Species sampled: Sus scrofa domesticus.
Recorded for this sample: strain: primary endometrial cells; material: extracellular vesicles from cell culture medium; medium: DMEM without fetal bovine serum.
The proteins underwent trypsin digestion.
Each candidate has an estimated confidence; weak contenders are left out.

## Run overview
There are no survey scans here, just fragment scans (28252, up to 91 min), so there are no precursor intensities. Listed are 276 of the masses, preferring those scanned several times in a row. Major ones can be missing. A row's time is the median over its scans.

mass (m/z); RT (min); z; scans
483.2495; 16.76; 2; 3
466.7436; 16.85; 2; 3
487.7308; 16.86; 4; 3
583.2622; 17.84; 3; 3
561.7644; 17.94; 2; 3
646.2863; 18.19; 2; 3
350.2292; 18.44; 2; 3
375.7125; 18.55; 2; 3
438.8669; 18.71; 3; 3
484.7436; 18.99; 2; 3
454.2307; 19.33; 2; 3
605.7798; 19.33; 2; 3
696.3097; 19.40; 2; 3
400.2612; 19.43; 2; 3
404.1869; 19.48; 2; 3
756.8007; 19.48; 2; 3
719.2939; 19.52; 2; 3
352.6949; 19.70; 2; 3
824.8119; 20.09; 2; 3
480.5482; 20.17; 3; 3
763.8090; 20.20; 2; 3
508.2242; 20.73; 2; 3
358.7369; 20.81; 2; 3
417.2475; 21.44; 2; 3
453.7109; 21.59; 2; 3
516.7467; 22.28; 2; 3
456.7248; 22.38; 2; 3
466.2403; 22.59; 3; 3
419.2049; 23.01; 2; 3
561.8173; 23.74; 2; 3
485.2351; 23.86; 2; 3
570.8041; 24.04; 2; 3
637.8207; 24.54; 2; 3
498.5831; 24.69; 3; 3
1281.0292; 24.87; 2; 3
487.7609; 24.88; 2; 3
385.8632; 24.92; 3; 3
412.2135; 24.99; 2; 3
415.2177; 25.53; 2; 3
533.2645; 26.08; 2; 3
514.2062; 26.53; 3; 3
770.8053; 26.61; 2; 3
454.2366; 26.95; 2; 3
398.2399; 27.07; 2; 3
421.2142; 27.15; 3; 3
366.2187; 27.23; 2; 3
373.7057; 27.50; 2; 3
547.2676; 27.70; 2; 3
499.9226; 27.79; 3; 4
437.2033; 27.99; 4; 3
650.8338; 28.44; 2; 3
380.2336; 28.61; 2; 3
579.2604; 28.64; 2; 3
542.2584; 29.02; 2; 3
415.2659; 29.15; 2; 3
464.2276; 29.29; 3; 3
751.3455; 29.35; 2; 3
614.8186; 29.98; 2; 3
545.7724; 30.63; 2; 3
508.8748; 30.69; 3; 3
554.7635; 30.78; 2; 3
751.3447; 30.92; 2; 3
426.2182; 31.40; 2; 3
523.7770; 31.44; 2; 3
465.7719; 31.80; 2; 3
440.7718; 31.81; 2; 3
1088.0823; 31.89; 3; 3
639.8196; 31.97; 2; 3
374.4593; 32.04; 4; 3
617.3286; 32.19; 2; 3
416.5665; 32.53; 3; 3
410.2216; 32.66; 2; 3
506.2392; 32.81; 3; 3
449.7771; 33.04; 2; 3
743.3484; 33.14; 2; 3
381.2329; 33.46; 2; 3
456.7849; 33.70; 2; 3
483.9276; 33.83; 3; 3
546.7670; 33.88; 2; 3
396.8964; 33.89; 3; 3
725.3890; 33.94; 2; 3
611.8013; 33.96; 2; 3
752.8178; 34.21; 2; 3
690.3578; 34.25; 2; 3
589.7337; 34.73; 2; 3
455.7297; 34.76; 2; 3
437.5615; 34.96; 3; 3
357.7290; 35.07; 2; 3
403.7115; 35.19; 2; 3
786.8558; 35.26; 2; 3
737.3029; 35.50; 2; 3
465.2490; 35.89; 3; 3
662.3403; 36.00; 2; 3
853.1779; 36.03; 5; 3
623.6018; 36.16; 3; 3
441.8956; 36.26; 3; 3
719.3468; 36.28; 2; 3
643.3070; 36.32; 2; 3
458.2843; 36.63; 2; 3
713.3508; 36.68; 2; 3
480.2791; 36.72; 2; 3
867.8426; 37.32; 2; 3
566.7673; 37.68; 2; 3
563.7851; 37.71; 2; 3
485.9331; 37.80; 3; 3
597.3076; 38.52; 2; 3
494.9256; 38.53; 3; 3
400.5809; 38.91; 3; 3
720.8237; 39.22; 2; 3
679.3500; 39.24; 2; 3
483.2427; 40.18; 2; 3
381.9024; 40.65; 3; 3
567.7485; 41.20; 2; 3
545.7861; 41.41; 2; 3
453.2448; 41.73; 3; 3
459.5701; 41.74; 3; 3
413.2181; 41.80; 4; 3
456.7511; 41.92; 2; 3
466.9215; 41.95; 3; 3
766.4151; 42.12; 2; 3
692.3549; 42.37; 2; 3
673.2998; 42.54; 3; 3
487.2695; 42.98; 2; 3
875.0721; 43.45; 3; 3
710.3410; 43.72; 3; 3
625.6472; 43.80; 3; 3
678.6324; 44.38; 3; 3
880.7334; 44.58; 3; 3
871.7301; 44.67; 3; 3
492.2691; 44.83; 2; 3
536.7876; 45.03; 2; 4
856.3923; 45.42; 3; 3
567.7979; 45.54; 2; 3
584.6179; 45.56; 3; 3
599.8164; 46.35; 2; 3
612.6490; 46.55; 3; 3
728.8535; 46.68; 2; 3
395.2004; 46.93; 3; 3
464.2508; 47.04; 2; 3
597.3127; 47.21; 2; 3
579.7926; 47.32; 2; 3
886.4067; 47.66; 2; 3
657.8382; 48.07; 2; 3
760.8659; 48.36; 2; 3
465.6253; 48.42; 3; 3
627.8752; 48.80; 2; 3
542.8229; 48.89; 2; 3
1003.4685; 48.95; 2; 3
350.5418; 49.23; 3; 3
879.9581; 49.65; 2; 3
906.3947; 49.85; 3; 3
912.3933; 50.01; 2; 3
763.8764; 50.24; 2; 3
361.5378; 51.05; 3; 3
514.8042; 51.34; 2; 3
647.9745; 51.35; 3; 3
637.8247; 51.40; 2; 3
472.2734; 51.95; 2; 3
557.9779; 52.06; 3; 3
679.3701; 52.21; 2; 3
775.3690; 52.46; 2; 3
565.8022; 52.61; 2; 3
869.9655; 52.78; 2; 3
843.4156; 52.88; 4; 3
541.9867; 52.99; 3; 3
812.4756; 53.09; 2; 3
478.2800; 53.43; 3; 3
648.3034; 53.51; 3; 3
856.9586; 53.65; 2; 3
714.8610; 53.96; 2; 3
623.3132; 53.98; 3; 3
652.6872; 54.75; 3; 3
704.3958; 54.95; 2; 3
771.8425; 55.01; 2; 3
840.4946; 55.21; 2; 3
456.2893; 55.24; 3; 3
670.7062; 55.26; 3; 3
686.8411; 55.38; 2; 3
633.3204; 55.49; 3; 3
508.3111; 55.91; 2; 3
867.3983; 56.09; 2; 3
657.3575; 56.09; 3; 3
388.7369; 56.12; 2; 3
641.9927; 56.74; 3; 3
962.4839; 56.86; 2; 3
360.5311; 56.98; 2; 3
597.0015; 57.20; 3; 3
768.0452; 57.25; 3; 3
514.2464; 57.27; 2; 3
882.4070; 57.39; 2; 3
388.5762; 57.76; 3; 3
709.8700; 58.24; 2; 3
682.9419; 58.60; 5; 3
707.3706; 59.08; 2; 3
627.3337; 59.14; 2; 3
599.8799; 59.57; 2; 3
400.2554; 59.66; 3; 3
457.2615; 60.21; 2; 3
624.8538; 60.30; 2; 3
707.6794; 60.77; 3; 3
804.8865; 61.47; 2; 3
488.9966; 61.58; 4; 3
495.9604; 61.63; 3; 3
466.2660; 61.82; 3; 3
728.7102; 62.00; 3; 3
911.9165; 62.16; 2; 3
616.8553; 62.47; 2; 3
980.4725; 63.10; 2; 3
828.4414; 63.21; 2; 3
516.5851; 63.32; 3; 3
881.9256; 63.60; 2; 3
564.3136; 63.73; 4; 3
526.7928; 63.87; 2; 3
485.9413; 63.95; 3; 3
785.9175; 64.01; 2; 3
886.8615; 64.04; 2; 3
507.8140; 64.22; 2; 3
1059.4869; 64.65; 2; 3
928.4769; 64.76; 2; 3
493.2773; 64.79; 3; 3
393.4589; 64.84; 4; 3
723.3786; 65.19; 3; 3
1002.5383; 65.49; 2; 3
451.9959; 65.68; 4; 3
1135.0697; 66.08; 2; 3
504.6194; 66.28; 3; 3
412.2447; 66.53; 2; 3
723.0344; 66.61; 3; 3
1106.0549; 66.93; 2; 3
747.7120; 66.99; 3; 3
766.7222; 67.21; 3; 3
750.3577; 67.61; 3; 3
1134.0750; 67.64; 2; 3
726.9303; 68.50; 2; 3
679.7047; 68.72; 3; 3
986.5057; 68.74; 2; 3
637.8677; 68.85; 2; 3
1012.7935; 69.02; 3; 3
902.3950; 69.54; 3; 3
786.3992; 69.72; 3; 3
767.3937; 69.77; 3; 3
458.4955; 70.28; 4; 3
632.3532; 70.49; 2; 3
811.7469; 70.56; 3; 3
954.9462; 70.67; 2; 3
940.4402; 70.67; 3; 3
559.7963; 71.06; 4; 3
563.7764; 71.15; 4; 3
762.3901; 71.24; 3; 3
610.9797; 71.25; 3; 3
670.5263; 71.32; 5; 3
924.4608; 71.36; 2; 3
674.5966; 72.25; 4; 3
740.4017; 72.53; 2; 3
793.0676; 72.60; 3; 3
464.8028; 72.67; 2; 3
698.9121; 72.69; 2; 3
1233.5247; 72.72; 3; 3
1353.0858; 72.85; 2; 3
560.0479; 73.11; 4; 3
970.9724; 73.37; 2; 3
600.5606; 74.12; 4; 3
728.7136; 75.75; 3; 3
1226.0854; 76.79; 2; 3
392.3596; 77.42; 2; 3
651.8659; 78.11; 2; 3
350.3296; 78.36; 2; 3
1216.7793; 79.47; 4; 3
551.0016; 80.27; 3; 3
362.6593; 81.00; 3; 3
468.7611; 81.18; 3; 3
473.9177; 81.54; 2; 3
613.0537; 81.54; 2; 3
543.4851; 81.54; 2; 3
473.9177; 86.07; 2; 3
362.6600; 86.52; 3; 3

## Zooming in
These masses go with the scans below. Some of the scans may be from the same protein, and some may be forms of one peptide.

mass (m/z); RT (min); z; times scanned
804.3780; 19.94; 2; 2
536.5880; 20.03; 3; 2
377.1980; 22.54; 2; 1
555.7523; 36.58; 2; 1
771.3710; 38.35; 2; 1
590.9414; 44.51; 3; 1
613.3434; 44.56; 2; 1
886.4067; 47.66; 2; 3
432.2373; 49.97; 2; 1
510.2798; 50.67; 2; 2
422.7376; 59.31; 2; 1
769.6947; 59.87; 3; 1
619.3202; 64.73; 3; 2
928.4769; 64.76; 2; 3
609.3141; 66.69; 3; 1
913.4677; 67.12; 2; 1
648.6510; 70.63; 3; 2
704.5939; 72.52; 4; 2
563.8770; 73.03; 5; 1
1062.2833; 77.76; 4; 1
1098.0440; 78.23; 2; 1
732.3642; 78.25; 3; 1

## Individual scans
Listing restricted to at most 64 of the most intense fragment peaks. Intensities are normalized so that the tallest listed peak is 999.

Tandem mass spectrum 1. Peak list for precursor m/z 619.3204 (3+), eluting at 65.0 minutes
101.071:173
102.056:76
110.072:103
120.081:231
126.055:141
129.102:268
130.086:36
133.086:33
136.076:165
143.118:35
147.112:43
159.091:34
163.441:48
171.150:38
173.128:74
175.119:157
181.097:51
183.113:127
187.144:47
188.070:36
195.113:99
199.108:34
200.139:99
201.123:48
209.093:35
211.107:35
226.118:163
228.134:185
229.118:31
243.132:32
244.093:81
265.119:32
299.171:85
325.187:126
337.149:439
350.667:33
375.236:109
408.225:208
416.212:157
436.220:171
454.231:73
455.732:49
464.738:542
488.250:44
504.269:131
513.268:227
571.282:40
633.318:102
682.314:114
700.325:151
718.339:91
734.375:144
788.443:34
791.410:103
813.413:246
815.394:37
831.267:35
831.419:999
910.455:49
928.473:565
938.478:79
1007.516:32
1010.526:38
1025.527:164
Plausible peptides:
#1 EPQVYTLPPPTEELSR	0.99
From: a variant or close relative of IgG heavy chain (IGHG, L8B0R9)
Annotated peaks: b7 831.419; b8 928.473; y8²⁺ 464.738; b3-H2O 337.149; b7-H2O 813.413; y9²⁺ 513.268; int. QV 228.134; imm. Q 101.071; b4-H2O 436.220; imm. Y 136.076; b9 1025.527; int. PQ 226.118; y1 175.119; y7²⁺ 416.212; b6-H2O 700.325; y6 734.375; y4 504.269; int. LS-H2O 183.113; int. PQV 325.187; y3 375.236; y5 633.318; int. PP 195.113; int. QV-CO 200.139; b6 718.339; a1 102.056; int. LS-CO 173.128; b4 454.231; b8-H2O 910.455; y8-H2O²⁺ 455.732; int. LS 201.123; int. PQVY 488.250; b2-H2O 209.093; a2 199.108; int. YT 265.119; b9-H2O 1007.516; int. EL 243.132

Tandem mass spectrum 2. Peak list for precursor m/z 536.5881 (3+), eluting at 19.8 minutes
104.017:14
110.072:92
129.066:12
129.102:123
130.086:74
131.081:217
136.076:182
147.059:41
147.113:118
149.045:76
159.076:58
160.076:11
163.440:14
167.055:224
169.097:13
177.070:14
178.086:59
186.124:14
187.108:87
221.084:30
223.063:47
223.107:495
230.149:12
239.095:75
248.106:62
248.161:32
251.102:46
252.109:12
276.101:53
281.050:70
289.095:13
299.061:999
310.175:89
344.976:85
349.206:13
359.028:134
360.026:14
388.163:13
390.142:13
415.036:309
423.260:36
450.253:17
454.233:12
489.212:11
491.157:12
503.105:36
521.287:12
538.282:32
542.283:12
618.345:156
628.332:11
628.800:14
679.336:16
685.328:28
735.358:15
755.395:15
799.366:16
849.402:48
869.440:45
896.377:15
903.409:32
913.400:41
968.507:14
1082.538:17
Plausible peptides:
#1 SYTC[+71.0371]NVNHPATTTK	0.90
From: a variant or close relative of IgG heavy chain (IGHG, L8B0R9)
Annotated peaks: a2 223.107; imm. Y 136.076; y6 618.345; y1-H2O 129.102; y1 147.113; imm. H 110.072; y1-NH3 130.086; b2 251.102; y8 869.440; y2 248.161; y10 1082.538; y4 450.253; y12²⁺ 679.336; y7 755.395; y9 968.507; y11²⁺ 628.800; int. C[+71.0371]NV 388.163; y3 349.206; int. TC[+71.0371]N 390.142; y5 521.287; y2-H2O 230.149; int. TC[+71.0371]NV 489.212

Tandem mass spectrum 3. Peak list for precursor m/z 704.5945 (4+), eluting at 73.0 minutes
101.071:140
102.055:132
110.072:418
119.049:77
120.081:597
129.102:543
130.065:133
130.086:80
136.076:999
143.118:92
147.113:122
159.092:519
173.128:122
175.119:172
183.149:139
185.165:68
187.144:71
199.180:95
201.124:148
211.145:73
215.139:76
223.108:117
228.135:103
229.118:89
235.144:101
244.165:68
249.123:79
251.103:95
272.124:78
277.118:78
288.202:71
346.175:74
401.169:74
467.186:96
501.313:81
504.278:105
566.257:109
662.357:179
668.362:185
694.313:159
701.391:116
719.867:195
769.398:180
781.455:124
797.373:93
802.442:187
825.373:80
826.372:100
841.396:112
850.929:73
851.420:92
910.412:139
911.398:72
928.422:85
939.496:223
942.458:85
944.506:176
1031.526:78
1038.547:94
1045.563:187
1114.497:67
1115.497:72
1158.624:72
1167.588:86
Plausible peptides:
#1 EHAEVQFSWYVDGVEVHTAETRPK selected as M+1	0.99
From: a variant or close relative of IgG heavy chain (IGHG, L8B0R9)
Annotated peaks: imm. Y 136.076; imm. F 120.081; y1-H2O 129.102; imm. W 159.092; imm. H 110.072; y8 939.496; y13²⁺ 719.867; y7 802.442; y14²⁺ 769.398; y12²⁺ 662.357; b6 694.313; int. EV-CO 201.124; imm. Q 101.071; b8-H2O 910.412; a1 102.055; y1 147.113; y6 701.391; b7 841.396; b5 566.257; int. VQ 228.135; b4 467.186; int. EV 229.118; b8 928.422; y4 501.313; y1-NH3 130.086; int. VDG 272.124; int. DGVE 401.169; y15²⁺ 850.929; b9 13C 1115.497; b8-NH3 911.398; y2 244.165; b9 1114.497

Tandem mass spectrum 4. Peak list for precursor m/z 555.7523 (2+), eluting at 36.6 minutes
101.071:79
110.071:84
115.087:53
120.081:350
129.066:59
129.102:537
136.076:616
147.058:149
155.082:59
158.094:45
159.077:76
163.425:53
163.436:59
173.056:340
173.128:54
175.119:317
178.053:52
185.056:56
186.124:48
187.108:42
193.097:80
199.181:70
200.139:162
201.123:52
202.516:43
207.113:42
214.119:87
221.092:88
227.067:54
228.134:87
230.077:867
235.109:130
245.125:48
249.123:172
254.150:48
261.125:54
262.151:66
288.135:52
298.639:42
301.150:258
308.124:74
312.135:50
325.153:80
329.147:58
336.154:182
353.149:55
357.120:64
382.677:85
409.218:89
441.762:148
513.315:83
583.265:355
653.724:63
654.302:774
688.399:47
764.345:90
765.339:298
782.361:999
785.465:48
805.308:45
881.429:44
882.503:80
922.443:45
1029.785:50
Plausible peptides:
#1 DGGVQAC[+71.0371]FSR	0.90
From: G protein subunit alpha i3 (GNAI3, A0A8D1FMS7)
Annotated peaks: y6 782.361; b3 230.077; y5 654.302; y4 583.265; imm. F 120.081; b2 173.056; y1 175.119; y6-NH3 765.339; a4 301.150; int. VQ-CO 200.139; int. FS 235.109; y6-H2O 764.345; y3 409.218; int. VQ 228.134; int. GGV 214.119; y6-H2O²⁺ 382.677; imm. Q 101.071; y2 262.151; b4 329.147; y2-NH3 245.125; y1-NH3 158.094; y7 881.429; int. FS-CO 207.113

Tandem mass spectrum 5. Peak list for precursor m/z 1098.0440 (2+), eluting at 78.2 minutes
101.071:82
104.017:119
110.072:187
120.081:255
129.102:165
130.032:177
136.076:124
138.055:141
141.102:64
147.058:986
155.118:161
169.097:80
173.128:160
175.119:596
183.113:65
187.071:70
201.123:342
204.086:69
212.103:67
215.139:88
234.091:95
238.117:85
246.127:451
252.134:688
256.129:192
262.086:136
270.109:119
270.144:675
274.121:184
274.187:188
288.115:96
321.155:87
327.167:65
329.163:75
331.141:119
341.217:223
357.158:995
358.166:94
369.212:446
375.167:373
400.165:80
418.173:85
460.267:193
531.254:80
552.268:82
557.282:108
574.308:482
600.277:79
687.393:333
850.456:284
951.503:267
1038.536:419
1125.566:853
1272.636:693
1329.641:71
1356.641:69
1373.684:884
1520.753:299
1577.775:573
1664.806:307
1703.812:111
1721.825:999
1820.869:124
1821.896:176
Plausible peptides:
#1 LSC[+71.0371]VGSGFTFSSTYINWVR	0.90
From: a variant or close relative of IgG heavy chain (IGHG, L8B0R9)
Annotated peaks: y15 1721.825; b3-H2O 357.158; y11 1373.684; y9 1125.566; y10 1272.636; y1 175.119; y13 1577.775; y4 574.308; int. C[+71.0371]V-CO 246.127; y8 1038.536; b3 375.167; b2 201.123; y5 687.393; y14 1664.806; y12 1520.753; y6 850.456; y7 951.503; imm. F 120.081; y3 460.267; y2 274.187; int. C[+71.0371]V 274.121; a2 173.128; int. SC[+71.0371] 262.086; imm. Y 136.076; int. C[+71.0371]VG 331.141; y15-H2O 1703.812; y4-NH3 557.282; int. SC[+71.0371]-CO 234.091; int. SC[+71.0371]VG 418.173; b5 531.254; b6-H2O 600.277; b2-H2O 183.113

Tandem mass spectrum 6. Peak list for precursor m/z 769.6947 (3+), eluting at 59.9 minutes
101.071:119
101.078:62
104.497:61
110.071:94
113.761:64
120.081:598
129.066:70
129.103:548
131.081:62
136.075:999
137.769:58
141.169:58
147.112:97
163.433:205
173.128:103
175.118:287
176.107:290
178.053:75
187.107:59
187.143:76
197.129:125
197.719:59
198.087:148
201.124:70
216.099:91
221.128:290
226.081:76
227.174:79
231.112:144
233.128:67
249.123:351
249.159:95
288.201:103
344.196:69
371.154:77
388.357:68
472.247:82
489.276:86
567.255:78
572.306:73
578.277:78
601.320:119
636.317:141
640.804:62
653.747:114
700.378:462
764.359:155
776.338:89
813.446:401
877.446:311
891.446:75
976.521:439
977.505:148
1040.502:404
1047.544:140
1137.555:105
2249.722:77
Plausible peptides:
#1 FTISSDNSQNTAYLQM(ox)NSLR selected as M+1	0.65
#2 FTISSDNSQN(deam)TAYLQM(ox)NSLR	0.10
#3 FTISSDN(deam)SQNTAYLQM(ox)NSLR	0.10
Deamidation and a 13C precursor both add about 1 Da.
From: a variant or close relative of IgG heavy chain (IGHG, L8B0R9)
Annotated peaks for the leading candidate: imm. Y 136.075; imm. F 120.081; y8-CH4SO 976.521; y8 1040.502; b2 249.123; y7 877.446; a2 221.128; y1 175.118; y6 764.359; int. SQ-H2O 198.087; b2-H2O 231.112; y5 636.317; imm. Q 101.071; y2 288.201; int. IS-CO 173.128; int. SQ 216.099; y4 489.276; y4-NH3 472.247; int. IS 201.124; b3-H2O 344.196

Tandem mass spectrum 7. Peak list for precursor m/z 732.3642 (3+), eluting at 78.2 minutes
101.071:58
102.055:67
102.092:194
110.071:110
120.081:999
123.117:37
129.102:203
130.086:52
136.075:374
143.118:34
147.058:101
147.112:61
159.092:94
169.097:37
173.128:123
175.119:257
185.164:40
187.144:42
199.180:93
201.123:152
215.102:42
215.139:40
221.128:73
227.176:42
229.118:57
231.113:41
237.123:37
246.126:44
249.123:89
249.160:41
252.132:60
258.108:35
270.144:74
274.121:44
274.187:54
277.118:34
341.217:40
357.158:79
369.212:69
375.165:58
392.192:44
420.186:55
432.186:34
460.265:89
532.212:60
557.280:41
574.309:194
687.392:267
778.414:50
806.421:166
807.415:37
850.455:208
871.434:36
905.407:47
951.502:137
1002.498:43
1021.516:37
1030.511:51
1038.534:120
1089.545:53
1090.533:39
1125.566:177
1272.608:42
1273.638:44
Same neutral mass as scan 5, at another charge and at about the same time. The peaks in common include scan 5's y2, y3, y4, y5, y6, y7, y8 and y9.
Plausible peptides:
#1 LSC[+71.0371]VGSGFTFSSTYINWVR	0.90
From: a variant or close relative of IgG heavy chain (IGHG, L8B0R9)
Annotated peaks: imm. F 120.081; imm. Y 136.075; y5 687.392; y1 175.119; y6 850.455; y4 574.309; y9 1125.566; b2 201.123; y7 951.502; a2 173.128; y8 1038.534; imm. W 159.092; int. FT 249.123; y3 460.265; b3-H2O 357.158; int. FT-CO 221.128; b3 375.165; y2 274.187; b9-H2O 905.407; int. C[+71.0371]V 274.121; int. C[+71.0371]V-CO 246.126; int. FT-H2O 231.113; y4-NH3 557.280; y8-NH3 1021.516

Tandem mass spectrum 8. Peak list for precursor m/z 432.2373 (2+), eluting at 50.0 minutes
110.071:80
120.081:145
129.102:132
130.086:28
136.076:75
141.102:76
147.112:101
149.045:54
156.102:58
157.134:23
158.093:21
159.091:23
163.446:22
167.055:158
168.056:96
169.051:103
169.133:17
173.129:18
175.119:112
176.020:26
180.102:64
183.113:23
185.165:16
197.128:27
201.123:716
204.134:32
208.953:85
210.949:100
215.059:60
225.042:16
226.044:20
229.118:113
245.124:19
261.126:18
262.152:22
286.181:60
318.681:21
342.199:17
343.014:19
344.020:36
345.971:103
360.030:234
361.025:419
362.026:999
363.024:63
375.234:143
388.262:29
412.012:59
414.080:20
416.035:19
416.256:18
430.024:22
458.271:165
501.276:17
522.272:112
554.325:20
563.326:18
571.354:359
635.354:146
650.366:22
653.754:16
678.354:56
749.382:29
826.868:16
Plausible peptides:
#1 DILM(ox)ISR	0.99
From: a variant or close relative of IgG heavy chain (IGHG, L8B0R9)
Annotated peaks: a2 201.123; y5-CH4SO 571.354; y4-CH4SO 458.271; y5 635.354; y3 375.234; b2 229.118; y1 175.119; y4 522.272; y2 262.152; y1-NH3 158.093; y2-NH3 245.124; b3 342.199

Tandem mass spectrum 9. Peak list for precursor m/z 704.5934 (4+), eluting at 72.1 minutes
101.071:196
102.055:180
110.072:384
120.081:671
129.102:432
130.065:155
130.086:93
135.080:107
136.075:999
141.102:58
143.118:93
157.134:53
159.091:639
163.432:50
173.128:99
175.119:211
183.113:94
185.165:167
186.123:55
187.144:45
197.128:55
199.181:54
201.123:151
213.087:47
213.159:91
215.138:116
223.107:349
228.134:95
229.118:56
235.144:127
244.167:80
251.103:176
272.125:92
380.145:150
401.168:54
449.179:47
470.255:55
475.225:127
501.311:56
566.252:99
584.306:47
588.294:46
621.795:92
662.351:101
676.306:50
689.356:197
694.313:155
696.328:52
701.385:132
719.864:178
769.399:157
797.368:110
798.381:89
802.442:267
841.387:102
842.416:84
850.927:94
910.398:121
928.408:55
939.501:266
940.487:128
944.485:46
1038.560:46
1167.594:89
Plausible peptides:
#1 EHAEVQFSWYVDGVEVHTAETRPK selected as M+1	0.99
From: a variant or close relative of IgG heavy chain (IGHG, L8B0R9)
Annotated peaks: imm. Y 136.075; imm. F 120.081; imm. W 159.091; y1-H2O 129.102; imm. H 110.072; y7 802.442; y8 939.501; imm. Q 101.071; a1 102.055; y13²⁺ 719.864; y14²⁺ 769.399; b6 694.313; int. EV-CO 201.123; y6 701.385; b8-H2O 910.398; b7 841.387; y12²⁺ 662.351; b5 566.252; int. VQ 228.134; y15²⁺ 850.927; y1-NH3 130.086; int. VDG 272.125; y10 1167.594; y15-NH3²⁺ 842.416; y2 244.167; y4 501.311; int. EV 229.118; b8 928.408; y8²⁺ 470.255; int. DGVE 401.168; b6-H2O 676.306; b4-H2O 449.179; y10²⁺ 584.306; y9 1038.560

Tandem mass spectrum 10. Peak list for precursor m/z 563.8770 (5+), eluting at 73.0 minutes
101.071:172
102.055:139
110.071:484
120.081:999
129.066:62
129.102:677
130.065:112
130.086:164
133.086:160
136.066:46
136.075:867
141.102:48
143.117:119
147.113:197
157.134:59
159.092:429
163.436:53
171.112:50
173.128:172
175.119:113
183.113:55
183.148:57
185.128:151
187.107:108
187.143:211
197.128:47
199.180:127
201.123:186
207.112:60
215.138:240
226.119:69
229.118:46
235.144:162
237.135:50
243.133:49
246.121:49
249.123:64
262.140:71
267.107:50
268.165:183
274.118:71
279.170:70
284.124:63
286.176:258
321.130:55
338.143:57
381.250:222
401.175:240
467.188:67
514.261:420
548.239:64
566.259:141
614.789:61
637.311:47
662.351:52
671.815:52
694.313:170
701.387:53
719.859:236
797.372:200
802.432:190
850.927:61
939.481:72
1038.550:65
Plausible peptides:
#1 EHAEVQFSWYVDGVEVHTAETRPK selected as M+1	0.99
From: a variant or close relative of IgG heavy chain (IGHG, L8B0R9)
Annotated peaks: imm. F 120.081; imm. Y 136.075; y1-H2O 129.102; imm. H 110.071; imm. W 159.092; y13²⁺ 719.859; y1 147.113; y7 802.432; int. EV-CO 201.123; imm. Q 101.071; b6 694.313; y1-NH3 130.086; b5 566.259; a1 102.055; y8 939.481; int. SW 274.118; b4 467.188; y9 1038.550; b5-H2O 548.239; y15²⁺ 850.927; b3 338.143; y6 701.387; y12²⁺ 662.351; b2 267.107; int. SW-CO 246.121; int. EV 229.118

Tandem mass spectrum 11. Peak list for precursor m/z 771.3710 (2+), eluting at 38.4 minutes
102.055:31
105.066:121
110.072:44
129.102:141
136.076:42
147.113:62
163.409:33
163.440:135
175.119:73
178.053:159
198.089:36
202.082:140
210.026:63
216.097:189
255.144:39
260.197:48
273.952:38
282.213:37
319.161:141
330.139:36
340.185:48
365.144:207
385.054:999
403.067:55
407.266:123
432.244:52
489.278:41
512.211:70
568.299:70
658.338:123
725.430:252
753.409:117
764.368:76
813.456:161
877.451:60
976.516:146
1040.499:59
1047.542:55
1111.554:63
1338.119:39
Plausible peptides:
#1 SQNTAYLQM(ox)NSLR	0.99
From: IgG heavy chain (IGHG, L8B0R9)
Annotated peaks: b2 216.097; y7-CH4SO 813.456; y8-CH4SO 976.516; y6 764.368; y1 175.119; y9 1111.554; y7 877.451; imm. Y 136.076; y4 489.278; b2-H2O 198.089; b3 330.139

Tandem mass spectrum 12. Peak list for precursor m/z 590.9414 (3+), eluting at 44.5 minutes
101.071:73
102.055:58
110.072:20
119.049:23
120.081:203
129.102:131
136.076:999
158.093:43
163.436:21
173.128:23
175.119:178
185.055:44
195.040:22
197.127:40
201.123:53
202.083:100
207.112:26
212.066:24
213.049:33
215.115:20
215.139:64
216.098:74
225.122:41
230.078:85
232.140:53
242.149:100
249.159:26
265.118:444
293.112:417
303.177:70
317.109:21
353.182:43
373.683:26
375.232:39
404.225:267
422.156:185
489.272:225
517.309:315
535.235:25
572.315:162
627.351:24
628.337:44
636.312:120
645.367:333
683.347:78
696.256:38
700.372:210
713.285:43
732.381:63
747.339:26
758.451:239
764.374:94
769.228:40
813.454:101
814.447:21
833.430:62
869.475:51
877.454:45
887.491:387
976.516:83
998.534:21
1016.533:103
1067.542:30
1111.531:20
Against scan 11, the neutral mass is about 229.07 Da heavier. Recurring here: that scan's y1, y4, y6 and y7.
Plausible peptides:
#1 DNSQNTAYLQM(ox)NSLR	0.99
From: a variant or close relative of IgG heavy chain (IGHG, L8B0R9)
Annotated peaks: imm. Y 136.076; y4 489.272; y6-CH4SO 700.372; y1 175.119; y5-CH4SO 572.315; y5 636.312; y7-CH4SO 813.454; a2 202.083; y6 764.374; b2 230.078; y8-CH4SO 976.516; imm. Q 101.071; y7 877.454; y1-NH3 158.093; b7-H2O 713.285; y3 375.232; b2-NH3 213.049; y6-NH3 747.339; y6-H2O²⁺ 373.683; b2-H2O 212.066; b3 317.109
Further peaks fit a co-eluting peptide: YEELQITAGR (2+, m/z 590.30): y2 232.140; b2 293.112; y3 303.177; y4 404.225; b3 422.156; y5 517.309; b4 535.235; y6 645.367; y7 758.451; y8 887.491; y9 1016.533

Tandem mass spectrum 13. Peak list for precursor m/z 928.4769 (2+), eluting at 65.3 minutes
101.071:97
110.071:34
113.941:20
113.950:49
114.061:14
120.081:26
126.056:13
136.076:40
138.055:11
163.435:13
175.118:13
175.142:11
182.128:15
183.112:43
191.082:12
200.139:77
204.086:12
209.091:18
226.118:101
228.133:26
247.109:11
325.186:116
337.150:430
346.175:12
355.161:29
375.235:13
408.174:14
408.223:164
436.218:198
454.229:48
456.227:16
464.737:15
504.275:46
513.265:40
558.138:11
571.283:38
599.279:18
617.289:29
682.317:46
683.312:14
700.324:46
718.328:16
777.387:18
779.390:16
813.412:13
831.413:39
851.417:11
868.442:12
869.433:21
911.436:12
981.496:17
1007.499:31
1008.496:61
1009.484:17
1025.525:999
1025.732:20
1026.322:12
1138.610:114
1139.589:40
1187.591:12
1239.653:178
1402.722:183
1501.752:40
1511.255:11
The same neutral mass as scan 1, at another charge and at about the same time. Recurring here: that scan's b6, b7, b9, y1, y3, y4, y8²⁺ and y9²⁺.
Plausible peptides:
#1 EPQVYTLPPPTEELSR	0.99
From: a variant or close relative of IgG heavy chain (IGHG, L8B0R9)
Annotated peaks: b9 1025.525; b3-H2O 337.150; b4-H2O 436.218; y12 1402.722; y11 1239.653; int. PQV 325.186; y10 1138.610; int. PQ 226.118; imm. Q 101.071; int. QV-CO 200.139; b9-NH3 1008.496; b4 454.229; b6-H2O 700.324; y4 504.275; y9²⁺ 513.265; imm. Y 136.076; b7 831.413; y9-H2O 1007.499; b5 617.289; b3 355.161; int. QV 228.133; b5-H2O 599.279; b2-H2O 209.091; y8-NH3²⁺ 456.227; b6 718.328; y8²⁺ 464.737; b7-H2O 813.412; y3 375.235; y1 175.118; b8-NH3 911.436

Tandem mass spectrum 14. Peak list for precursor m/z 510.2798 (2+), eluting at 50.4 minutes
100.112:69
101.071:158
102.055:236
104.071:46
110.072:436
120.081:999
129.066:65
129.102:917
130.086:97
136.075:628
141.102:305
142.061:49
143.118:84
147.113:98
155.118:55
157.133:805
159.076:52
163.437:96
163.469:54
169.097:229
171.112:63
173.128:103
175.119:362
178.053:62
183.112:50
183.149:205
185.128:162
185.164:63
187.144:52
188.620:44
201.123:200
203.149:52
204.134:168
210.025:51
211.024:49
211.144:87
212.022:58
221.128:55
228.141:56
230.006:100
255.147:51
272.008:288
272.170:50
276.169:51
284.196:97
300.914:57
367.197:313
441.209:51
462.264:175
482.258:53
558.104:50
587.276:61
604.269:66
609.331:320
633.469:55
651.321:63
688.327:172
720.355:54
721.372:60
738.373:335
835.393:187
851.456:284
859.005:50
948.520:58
Plausible peptides:
#1 APLEFVTSR	0.99
From: ADP-dependent glucokinase (ADPGK, A0A0B8RT97)
Annotated peaks: imm. F 120.081; y1 175.119; y6 738.373; y5 609.331; a2 141.102; y7 851.456; imm. E 102.055; b2 169.097; y4 462.264
Further peaks fit a co-eluting peptide: AIFTGYYGK (2+, m/z 510.27): y1 147.113; b2 185.128; y2 204.134; y3 367.197; y5 587.276; y6 688.327; y7 835.393

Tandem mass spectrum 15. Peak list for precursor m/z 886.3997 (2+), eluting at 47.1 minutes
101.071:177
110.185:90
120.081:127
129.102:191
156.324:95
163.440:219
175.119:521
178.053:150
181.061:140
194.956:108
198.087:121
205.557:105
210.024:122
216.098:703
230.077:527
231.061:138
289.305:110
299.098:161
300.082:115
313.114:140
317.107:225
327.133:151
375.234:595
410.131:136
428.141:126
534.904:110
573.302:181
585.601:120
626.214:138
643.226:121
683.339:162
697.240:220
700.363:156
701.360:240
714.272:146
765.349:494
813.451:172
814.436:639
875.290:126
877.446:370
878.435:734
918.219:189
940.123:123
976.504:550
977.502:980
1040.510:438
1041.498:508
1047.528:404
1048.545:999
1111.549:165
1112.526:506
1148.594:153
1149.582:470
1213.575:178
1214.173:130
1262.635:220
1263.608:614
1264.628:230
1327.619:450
Against scan 12, this peptide measures about 0.98 Da heavier. Shared peaks include that scan's b2, b3, y1 and y3. Moved by the same mass: scan 12's y6 to 765.349, y7 to 878.435.
Plausible peptides:
#1 DNSQNTAYLQM(ox)N(deam)SLR	0.95
From: a variant or close relative of IgG heavy chain (IGHG, L8B0R9)
Annotated peaks: y8-CH4SO 977.502; y7 878.435; y7-CH4SO 814.436; y3 375.234; b2 230.077; y1 175.119; y8 1041.498; y9 1112.526; y6 765.349; y10-CH4SO 1149.582; y11 1327.619; b3 317.107; y10 1213.575; imm. Q 101.071; b3-H2O 299.098; b7-NH3 714.272; b4-NH3 428.141; b6-NH3 643.226; b3-NH3 300.082

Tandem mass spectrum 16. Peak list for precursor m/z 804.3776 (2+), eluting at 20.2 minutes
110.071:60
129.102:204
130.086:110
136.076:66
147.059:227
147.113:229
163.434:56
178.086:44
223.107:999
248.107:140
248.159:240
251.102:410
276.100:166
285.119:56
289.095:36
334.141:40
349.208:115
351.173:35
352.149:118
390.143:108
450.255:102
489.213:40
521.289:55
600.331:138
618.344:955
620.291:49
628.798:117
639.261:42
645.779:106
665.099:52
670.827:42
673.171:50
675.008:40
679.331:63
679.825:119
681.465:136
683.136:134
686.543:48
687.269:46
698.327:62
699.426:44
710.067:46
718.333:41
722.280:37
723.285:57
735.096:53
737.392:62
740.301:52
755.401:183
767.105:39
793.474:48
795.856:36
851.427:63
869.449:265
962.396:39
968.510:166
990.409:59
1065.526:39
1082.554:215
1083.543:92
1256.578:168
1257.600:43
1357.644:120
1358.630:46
Same neutral mass as scan 2, at another charge and at about the same time. Shared peaks include scan 2's y5, y6, y7, y8, y9, y10, y11²⁺ and y12²⁺.
Plausible peptides:
#1 SYTC[+71.0371]NVNHPATTTK	0.90
From: a variant or close relative of IgG heavy chain (IGHG, L8B0R9)
Annotated peaks: a2 223.107; y6 618.344; b2 251.102; y8 869.449; y2 248.159; y1 147.113; y10 1082.554; y1-H2O 129.102; y7 755.401; y9 968.510; int. TC[+71.0371] 276.100; int. TC[+71.0371]-CO 248.107; y6-H2O 600.331; y12 1357.644; b3 352.149; y11²⁺ 628.798; y3 349.208; y1-NH3 130.086; int. TC[+71.0371]N 390.143; y4 450.255; imm. Y 136.076; y8-H2O 851.427; y12²⁺ 679.331; y7-H2O 737.392; imm. H 110.071; b8 990.409; y5 521.289; y11-NH3²⁺ 620.291; b3-H2O 334.141; int. TC[+71.0371]NV 489.213; y10-NH3 1065.526; b6-NH3 722.280; int. C[+71.0371]N 289.095; precursor-NH3²⁺ 795.856

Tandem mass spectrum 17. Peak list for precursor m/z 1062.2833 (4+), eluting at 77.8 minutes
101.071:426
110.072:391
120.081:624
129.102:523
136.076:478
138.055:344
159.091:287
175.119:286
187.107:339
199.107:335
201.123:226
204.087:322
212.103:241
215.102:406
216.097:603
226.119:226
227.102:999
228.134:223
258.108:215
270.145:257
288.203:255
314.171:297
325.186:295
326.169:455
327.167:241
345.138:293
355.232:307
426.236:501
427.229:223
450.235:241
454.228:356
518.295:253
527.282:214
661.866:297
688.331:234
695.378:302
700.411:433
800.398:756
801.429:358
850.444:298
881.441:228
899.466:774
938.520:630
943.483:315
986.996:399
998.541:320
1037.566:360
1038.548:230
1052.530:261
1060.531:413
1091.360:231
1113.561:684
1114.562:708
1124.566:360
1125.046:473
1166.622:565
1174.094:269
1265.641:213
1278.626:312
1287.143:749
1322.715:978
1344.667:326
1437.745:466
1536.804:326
Plausible peptides:
#1 TPQVTC[+71.0371]VVVDVSQENPEVQFSWYVDGVEVHTAQTRPK selected as M+3	0.70
#2 TPQVTC[+71.0371]VVVDVSQEN[+0.9840]PEVQFSWYVDGVEVHTAQTRPK selected as M+2	0.20
Deamidation and a 13C precursor both add about 1 Da.
From: IgG heavy chain (IGHG, L8B0R9)
Annotated peaks for the leading candidate: int. PE 227.102; y12 1322.715; b8 899.466; b7 800.398; y22²⁺ 1287.143; b10 13C 1114.562; b10 1113.561; y8 938.520; imm. F 120.081; int. SQ 216.097; y10 1166.622; y1-H2O 129.102; b4 426.236; imm. Y 136.076; y13 1437.745; int. PEV 326.169; y6 700.411; imm. Q 101.071; y18²⁺ 1060.531; int. VD 215.102; y17²⁺ 986.996; imm. H 110.072; y19²⁺ 1124.566; int. PEVQ 454.228; int. VS 187.107; b2 199.107; y14 1536.804; b9 998.541; y16²⁺ 943.483; y22-NH3²⁺ 1278.626; y15²⁺ 850.444; int. VVD 314.171; y12²⁺ 661.866; int. PQV 325.186; int. SQE 345.138; imm. W 159.091; y20²⁺ 1174.094; b3 327.167; int. NP 212.103; int. PEVQFS 688.331; int. VT 201.123; int. PQ 226.119; int. QV 228.134; int. QE 258.108; b5 527.282

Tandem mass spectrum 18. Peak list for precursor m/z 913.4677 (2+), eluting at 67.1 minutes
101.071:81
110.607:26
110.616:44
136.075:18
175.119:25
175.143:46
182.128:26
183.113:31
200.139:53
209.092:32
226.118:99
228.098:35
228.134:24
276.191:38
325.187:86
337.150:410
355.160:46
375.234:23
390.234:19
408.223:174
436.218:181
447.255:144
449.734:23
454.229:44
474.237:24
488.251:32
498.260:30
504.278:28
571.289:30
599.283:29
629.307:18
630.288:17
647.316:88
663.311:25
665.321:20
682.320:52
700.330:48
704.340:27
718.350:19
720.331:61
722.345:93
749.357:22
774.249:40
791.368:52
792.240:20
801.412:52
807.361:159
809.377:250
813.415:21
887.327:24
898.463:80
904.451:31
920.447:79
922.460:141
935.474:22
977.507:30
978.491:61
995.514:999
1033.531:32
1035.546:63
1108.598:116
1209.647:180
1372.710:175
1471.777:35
Plausible peptides:
#1 EPQVYTLPPPAEELSR	0.99
From: a variant or close relative of IgG heavy chain (IGHG, L8B0R9)
Annotated peaks: y9 995.514; b3-H2O 337.150; b4-H2O 436.218; y11 1209.647; y12 1372.710; y10 1108.598; int. PQ 226.118; int. PQV 325.187; imm. Q 101.071; y8 898.463; y9-NH3 978.491; int. QV-CO 200.139; y7 801.412; b6-H2O 700.330; b3 355.160; b4 454.229; y13 1471.777; int. PQVY 488.251; b2-H2O 209.092; y9-H2O 977.507; y9²⁺ 498.260; b5-H2O 599.283; y4 504.278; y1 175.119; int. QV 228.134; y8²⁺ 449.734; y3 375.234; b7-H2O 813.415; imm. Y 136.075

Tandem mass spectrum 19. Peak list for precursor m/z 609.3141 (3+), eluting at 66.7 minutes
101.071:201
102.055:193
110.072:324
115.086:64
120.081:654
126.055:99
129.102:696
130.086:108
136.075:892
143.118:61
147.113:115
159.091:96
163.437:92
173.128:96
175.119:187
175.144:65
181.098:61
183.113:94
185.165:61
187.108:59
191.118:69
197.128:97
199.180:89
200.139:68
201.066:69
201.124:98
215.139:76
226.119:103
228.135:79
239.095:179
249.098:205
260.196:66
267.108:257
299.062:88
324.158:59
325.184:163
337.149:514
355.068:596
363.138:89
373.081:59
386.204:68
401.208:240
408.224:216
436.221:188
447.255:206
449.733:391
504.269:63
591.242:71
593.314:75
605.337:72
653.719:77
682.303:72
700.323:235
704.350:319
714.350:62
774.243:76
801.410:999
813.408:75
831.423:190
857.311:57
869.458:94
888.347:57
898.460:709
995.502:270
Same neutral mass as scan 18, in a different charge state and at about the same time. Shared peaks include scan 18's y1, y4, y7, y8, y8²⁺ and y9.
Plausible peptides:
#1 EPQVYTLPPPAEELSR	0.90
From: a variant or close relative of IgG heavy chain (IGHG, L8B0R9)
Annotated peaks: y7 801.410; imm. Y 136.075; y8 898.460; b3-H2O 337.149; y8²⁺ 449.733; y6 704.350; y9 995.502; y7²⁺ 401.208; b6-H2O 700.323; imm. Q 101.071; a1 102.055; b7 831.423; b4-H2O 436.221; y1 175.119; int. PQV 325.184; int. PQ 226.119; int. LS 201.124; int. TL-H2O 197.128; int. LS-CO 173.128; int. LS-H2O 183.113; int. QV 228.135; int. TL 215.139; b7-H2O 813.408; y11²⁺ 605.337; int. QV-CO 200.139; y4 504.269

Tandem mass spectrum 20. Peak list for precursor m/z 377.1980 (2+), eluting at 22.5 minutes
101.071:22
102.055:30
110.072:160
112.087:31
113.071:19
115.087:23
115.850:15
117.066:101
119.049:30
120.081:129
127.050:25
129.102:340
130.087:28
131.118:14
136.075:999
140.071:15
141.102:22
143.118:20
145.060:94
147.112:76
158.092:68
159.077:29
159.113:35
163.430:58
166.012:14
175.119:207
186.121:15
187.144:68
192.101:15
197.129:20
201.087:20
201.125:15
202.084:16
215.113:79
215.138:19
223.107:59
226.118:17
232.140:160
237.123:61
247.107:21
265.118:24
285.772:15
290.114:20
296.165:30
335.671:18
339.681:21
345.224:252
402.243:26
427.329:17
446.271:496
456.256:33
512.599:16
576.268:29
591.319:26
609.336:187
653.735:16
Plausible peptides:
#1 GSYTIGR	0.99
From: Potassium channel tetramerization domain containing 12 (KCTD12, A0A8W4FMQ4)
Annotated peaks: imm. Y 136.075; y4 446.271; y3 345.224; y1 175.119; y5 609.336; y2 232.140; a2 117.066; b2 145.060; y2-NH3 215.113; int. TI-CO 187.144; y1-NH3 158.092; int. YT-CO 237.123; imm. R-NH3 112.087; y5-H2O²⁺ 296.165; y5-H2O 591.319; b2-H2O 127.050; int. YT 265.118; int. YT-H2O 247.107; y6-H2O²⁺ 339.681; b3-H2O 290.114; int. TI-H2O 197.129; int. TI 215.138

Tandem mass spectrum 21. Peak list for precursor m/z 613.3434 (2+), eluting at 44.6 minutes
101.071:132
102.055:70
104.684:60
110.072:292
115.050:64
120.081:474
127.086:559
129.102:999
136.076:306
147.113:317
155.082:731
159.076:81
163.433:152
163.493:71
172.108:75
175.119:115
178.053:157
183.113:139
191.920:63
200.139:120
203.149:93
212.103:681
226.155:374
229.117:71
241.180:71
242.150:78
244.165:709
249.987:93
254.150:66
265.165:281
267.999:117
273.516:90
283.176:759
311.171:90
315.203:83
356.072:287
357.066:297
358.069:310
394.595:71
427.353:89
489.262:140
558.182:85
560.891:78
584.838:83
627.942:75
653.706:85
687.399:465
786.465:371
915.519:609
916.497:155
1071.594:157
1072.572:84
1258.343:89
Plausible peptides:
#1 GPGVEVVVSSAPK	0.99
From: IgG heavy chain (IGHG, L8B0R9)
Annotated peaks: y1-H2O 129.102; a4 283.176; b2 155.082; y2 244.165; b3 212.103; y9 915.519; a2 127.086; y7 687.399; y2-H2O 226.155; y8 786.465; y1 147.113; y11 1071.594; y5 489.262; b4 311.171; y12²⁺ 584.838; y3 315.203; int. SA 159.076; int. VE 229.117; imm. E 102.055; int. PGV 254.150

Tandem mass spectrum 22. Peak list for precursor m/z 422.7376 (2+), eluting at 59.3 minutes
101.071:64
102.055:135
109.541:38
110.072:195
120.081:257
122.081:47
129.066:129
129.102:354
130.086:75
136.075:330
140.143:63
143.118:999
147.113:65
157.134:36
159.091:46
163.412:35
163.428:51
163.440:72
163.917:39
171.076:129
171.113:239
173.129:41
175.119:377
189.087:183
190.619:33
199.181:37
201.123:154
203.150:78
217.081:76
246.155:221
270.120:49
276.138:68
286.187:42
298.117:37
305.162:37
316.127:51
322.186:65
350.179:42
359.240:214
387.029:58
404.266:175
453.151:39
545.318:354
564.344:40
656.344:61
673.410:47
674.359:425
Plausible peptides:
#1 GLEWLAR	0.95
From: a variant or close relative of IgG heavy chain (IGHG, L8B0R9)
Annotated peaks: a2 143.118; y5 674.359; y1 175.119; y4 545.318; b2 171.113; y2 246.155; y3 359.240; imm. E 102.055; y5-H2O 656.344; int. EW 316.127; imm. W 159.091; int. EW-H2O 298.117

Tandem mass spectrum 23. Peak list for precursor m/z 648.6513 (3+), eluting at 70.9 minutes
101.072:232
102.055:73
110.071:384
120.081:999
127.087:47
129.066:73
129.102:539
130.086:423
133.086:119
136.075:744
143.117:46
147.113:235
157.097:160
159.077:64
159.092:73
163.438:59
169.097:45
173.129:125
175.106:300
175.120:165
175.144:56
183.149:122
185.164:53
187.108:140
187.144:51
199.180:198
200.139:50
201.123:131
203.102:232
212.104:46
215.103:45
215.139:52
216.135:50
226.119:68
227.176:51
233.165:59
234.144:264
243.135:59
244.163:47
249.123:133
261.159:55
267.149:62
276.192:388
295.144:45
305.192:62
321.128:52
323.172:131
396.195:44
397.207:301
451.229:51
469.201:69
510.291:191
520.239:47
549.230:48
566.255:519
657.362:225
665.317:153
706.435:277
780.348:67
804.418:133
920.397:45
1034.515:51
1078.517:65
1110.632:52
Plausible peptides:
#1 TTPPQQDVDGTFFLYSK	0.90
From: a variant or close relative of IgG heavy chain (IGHG, L8B0R9)
Annotated peaks: imm. F 120.081; imm. Y 136.075; y1-H2O 129.102; int. PPQQD 566.255; y1-NH3 130.086; b4 397.207; a2 175.106; y2 234.144; y1 147.113; imm. Q 101.072; b2 203.102; y5 657.362; y4 510.291; int. DV-CO 187.108; int. TF 249.123; int. PPQ 323.172; int. PQQD 469.201; int. PQ 226.119; int. GT 159.077; int. FF-CO 267.149; int. FL-CO 233.165; int. FL 261.159; int. PPQQ 451.229; y2-H2O 216.135; int. FF 295.144; int. DV 215.103

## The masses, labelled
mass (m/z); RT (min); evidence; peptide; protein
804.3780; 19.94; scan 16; SYTC[+71.0371]NVNHPATTTK; a variant or close relative of IGHG
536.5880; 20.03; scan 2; SYTC[+71.0371]NVNHPATTTK; a variant or close relative of IGHG
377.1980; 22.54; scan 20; GSYTIGR; KCTD12
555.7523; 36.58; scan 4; DGGVQAC[+71.0371]FSR; GNAI3
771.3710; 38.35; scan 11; SQNTAYLQM(ox)NSLR; IGHG
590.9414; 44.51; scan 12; DNSQNTAYLQM(ox)NSLR; a variant or close relative of IGHG
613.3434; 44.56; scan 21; GPGVEVVVSSAPK; IGHG
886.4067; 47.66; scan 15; DNSQNTAYLQM(ox)N(deam)SLR; a variant or close relative of IGHG
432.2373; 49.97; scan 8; DILM(ox)ISR; a variant or close relative of IGHG
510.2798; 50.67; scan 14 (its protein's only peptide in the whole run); APLEFVTSR; ADPGK (rests on one peptide)
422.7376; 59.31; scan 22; GLEWLAR; a variant or close relative of IGHG
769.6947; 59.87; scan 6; FTISSDNSQNTAYLQM(ox)NSLR selected as M+1 (uncertain); a variant or close relative of IGHG
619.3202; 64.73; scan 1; EPQVYTLPPPTEELSR; a variant or close relative of IGHG
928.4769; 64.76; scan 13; EPQVYTLPPPTEELSR; a variant or close relative of IGHG
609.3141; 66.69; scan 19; EPQVYTLPPPAEELSR; a variant or close relative of IGHG
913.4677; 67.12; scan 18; EPQVYTLPPPAEELSR; a variant or close relative of IGHG
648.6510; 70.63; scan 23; TTPPQQDVDGTFFLYSK; a variant or close relative of IGHG
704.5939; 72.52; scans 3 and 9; EHAEVQFSWYVDGVEVHTAETRPK selected as M+1; a variant or close relative of IGHG
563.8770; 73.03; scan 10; EHAEVQFSWYVDGVEVHTAETRPK selected as M+1; a variant or close relative of IGHG
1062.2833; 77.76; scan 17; TPQVTC[+71.0371]VVVDVSQENPEVQFSWYVDGVEVHTAQTRPK selected as M+3 (uncertain); IGHG
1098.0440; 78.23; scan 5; LSC[+71.0371]VGSGFTFSSTYINWVR; a variant or close relative of IGHG
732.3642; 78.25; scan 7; LSC[+71.0371]VGSGFTFSSTYINWVR; a variant or close relative of IGHG

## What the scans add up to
- Scans 1, 2, 3, 5, 6, 7, 8, 9, 10, 11, 12, 13, 15, 16, 17, 18, 19, 21, 22 and 23: 13 peptides of IgG heavy chain (IGHG, L8B0R9) or of its close relatives.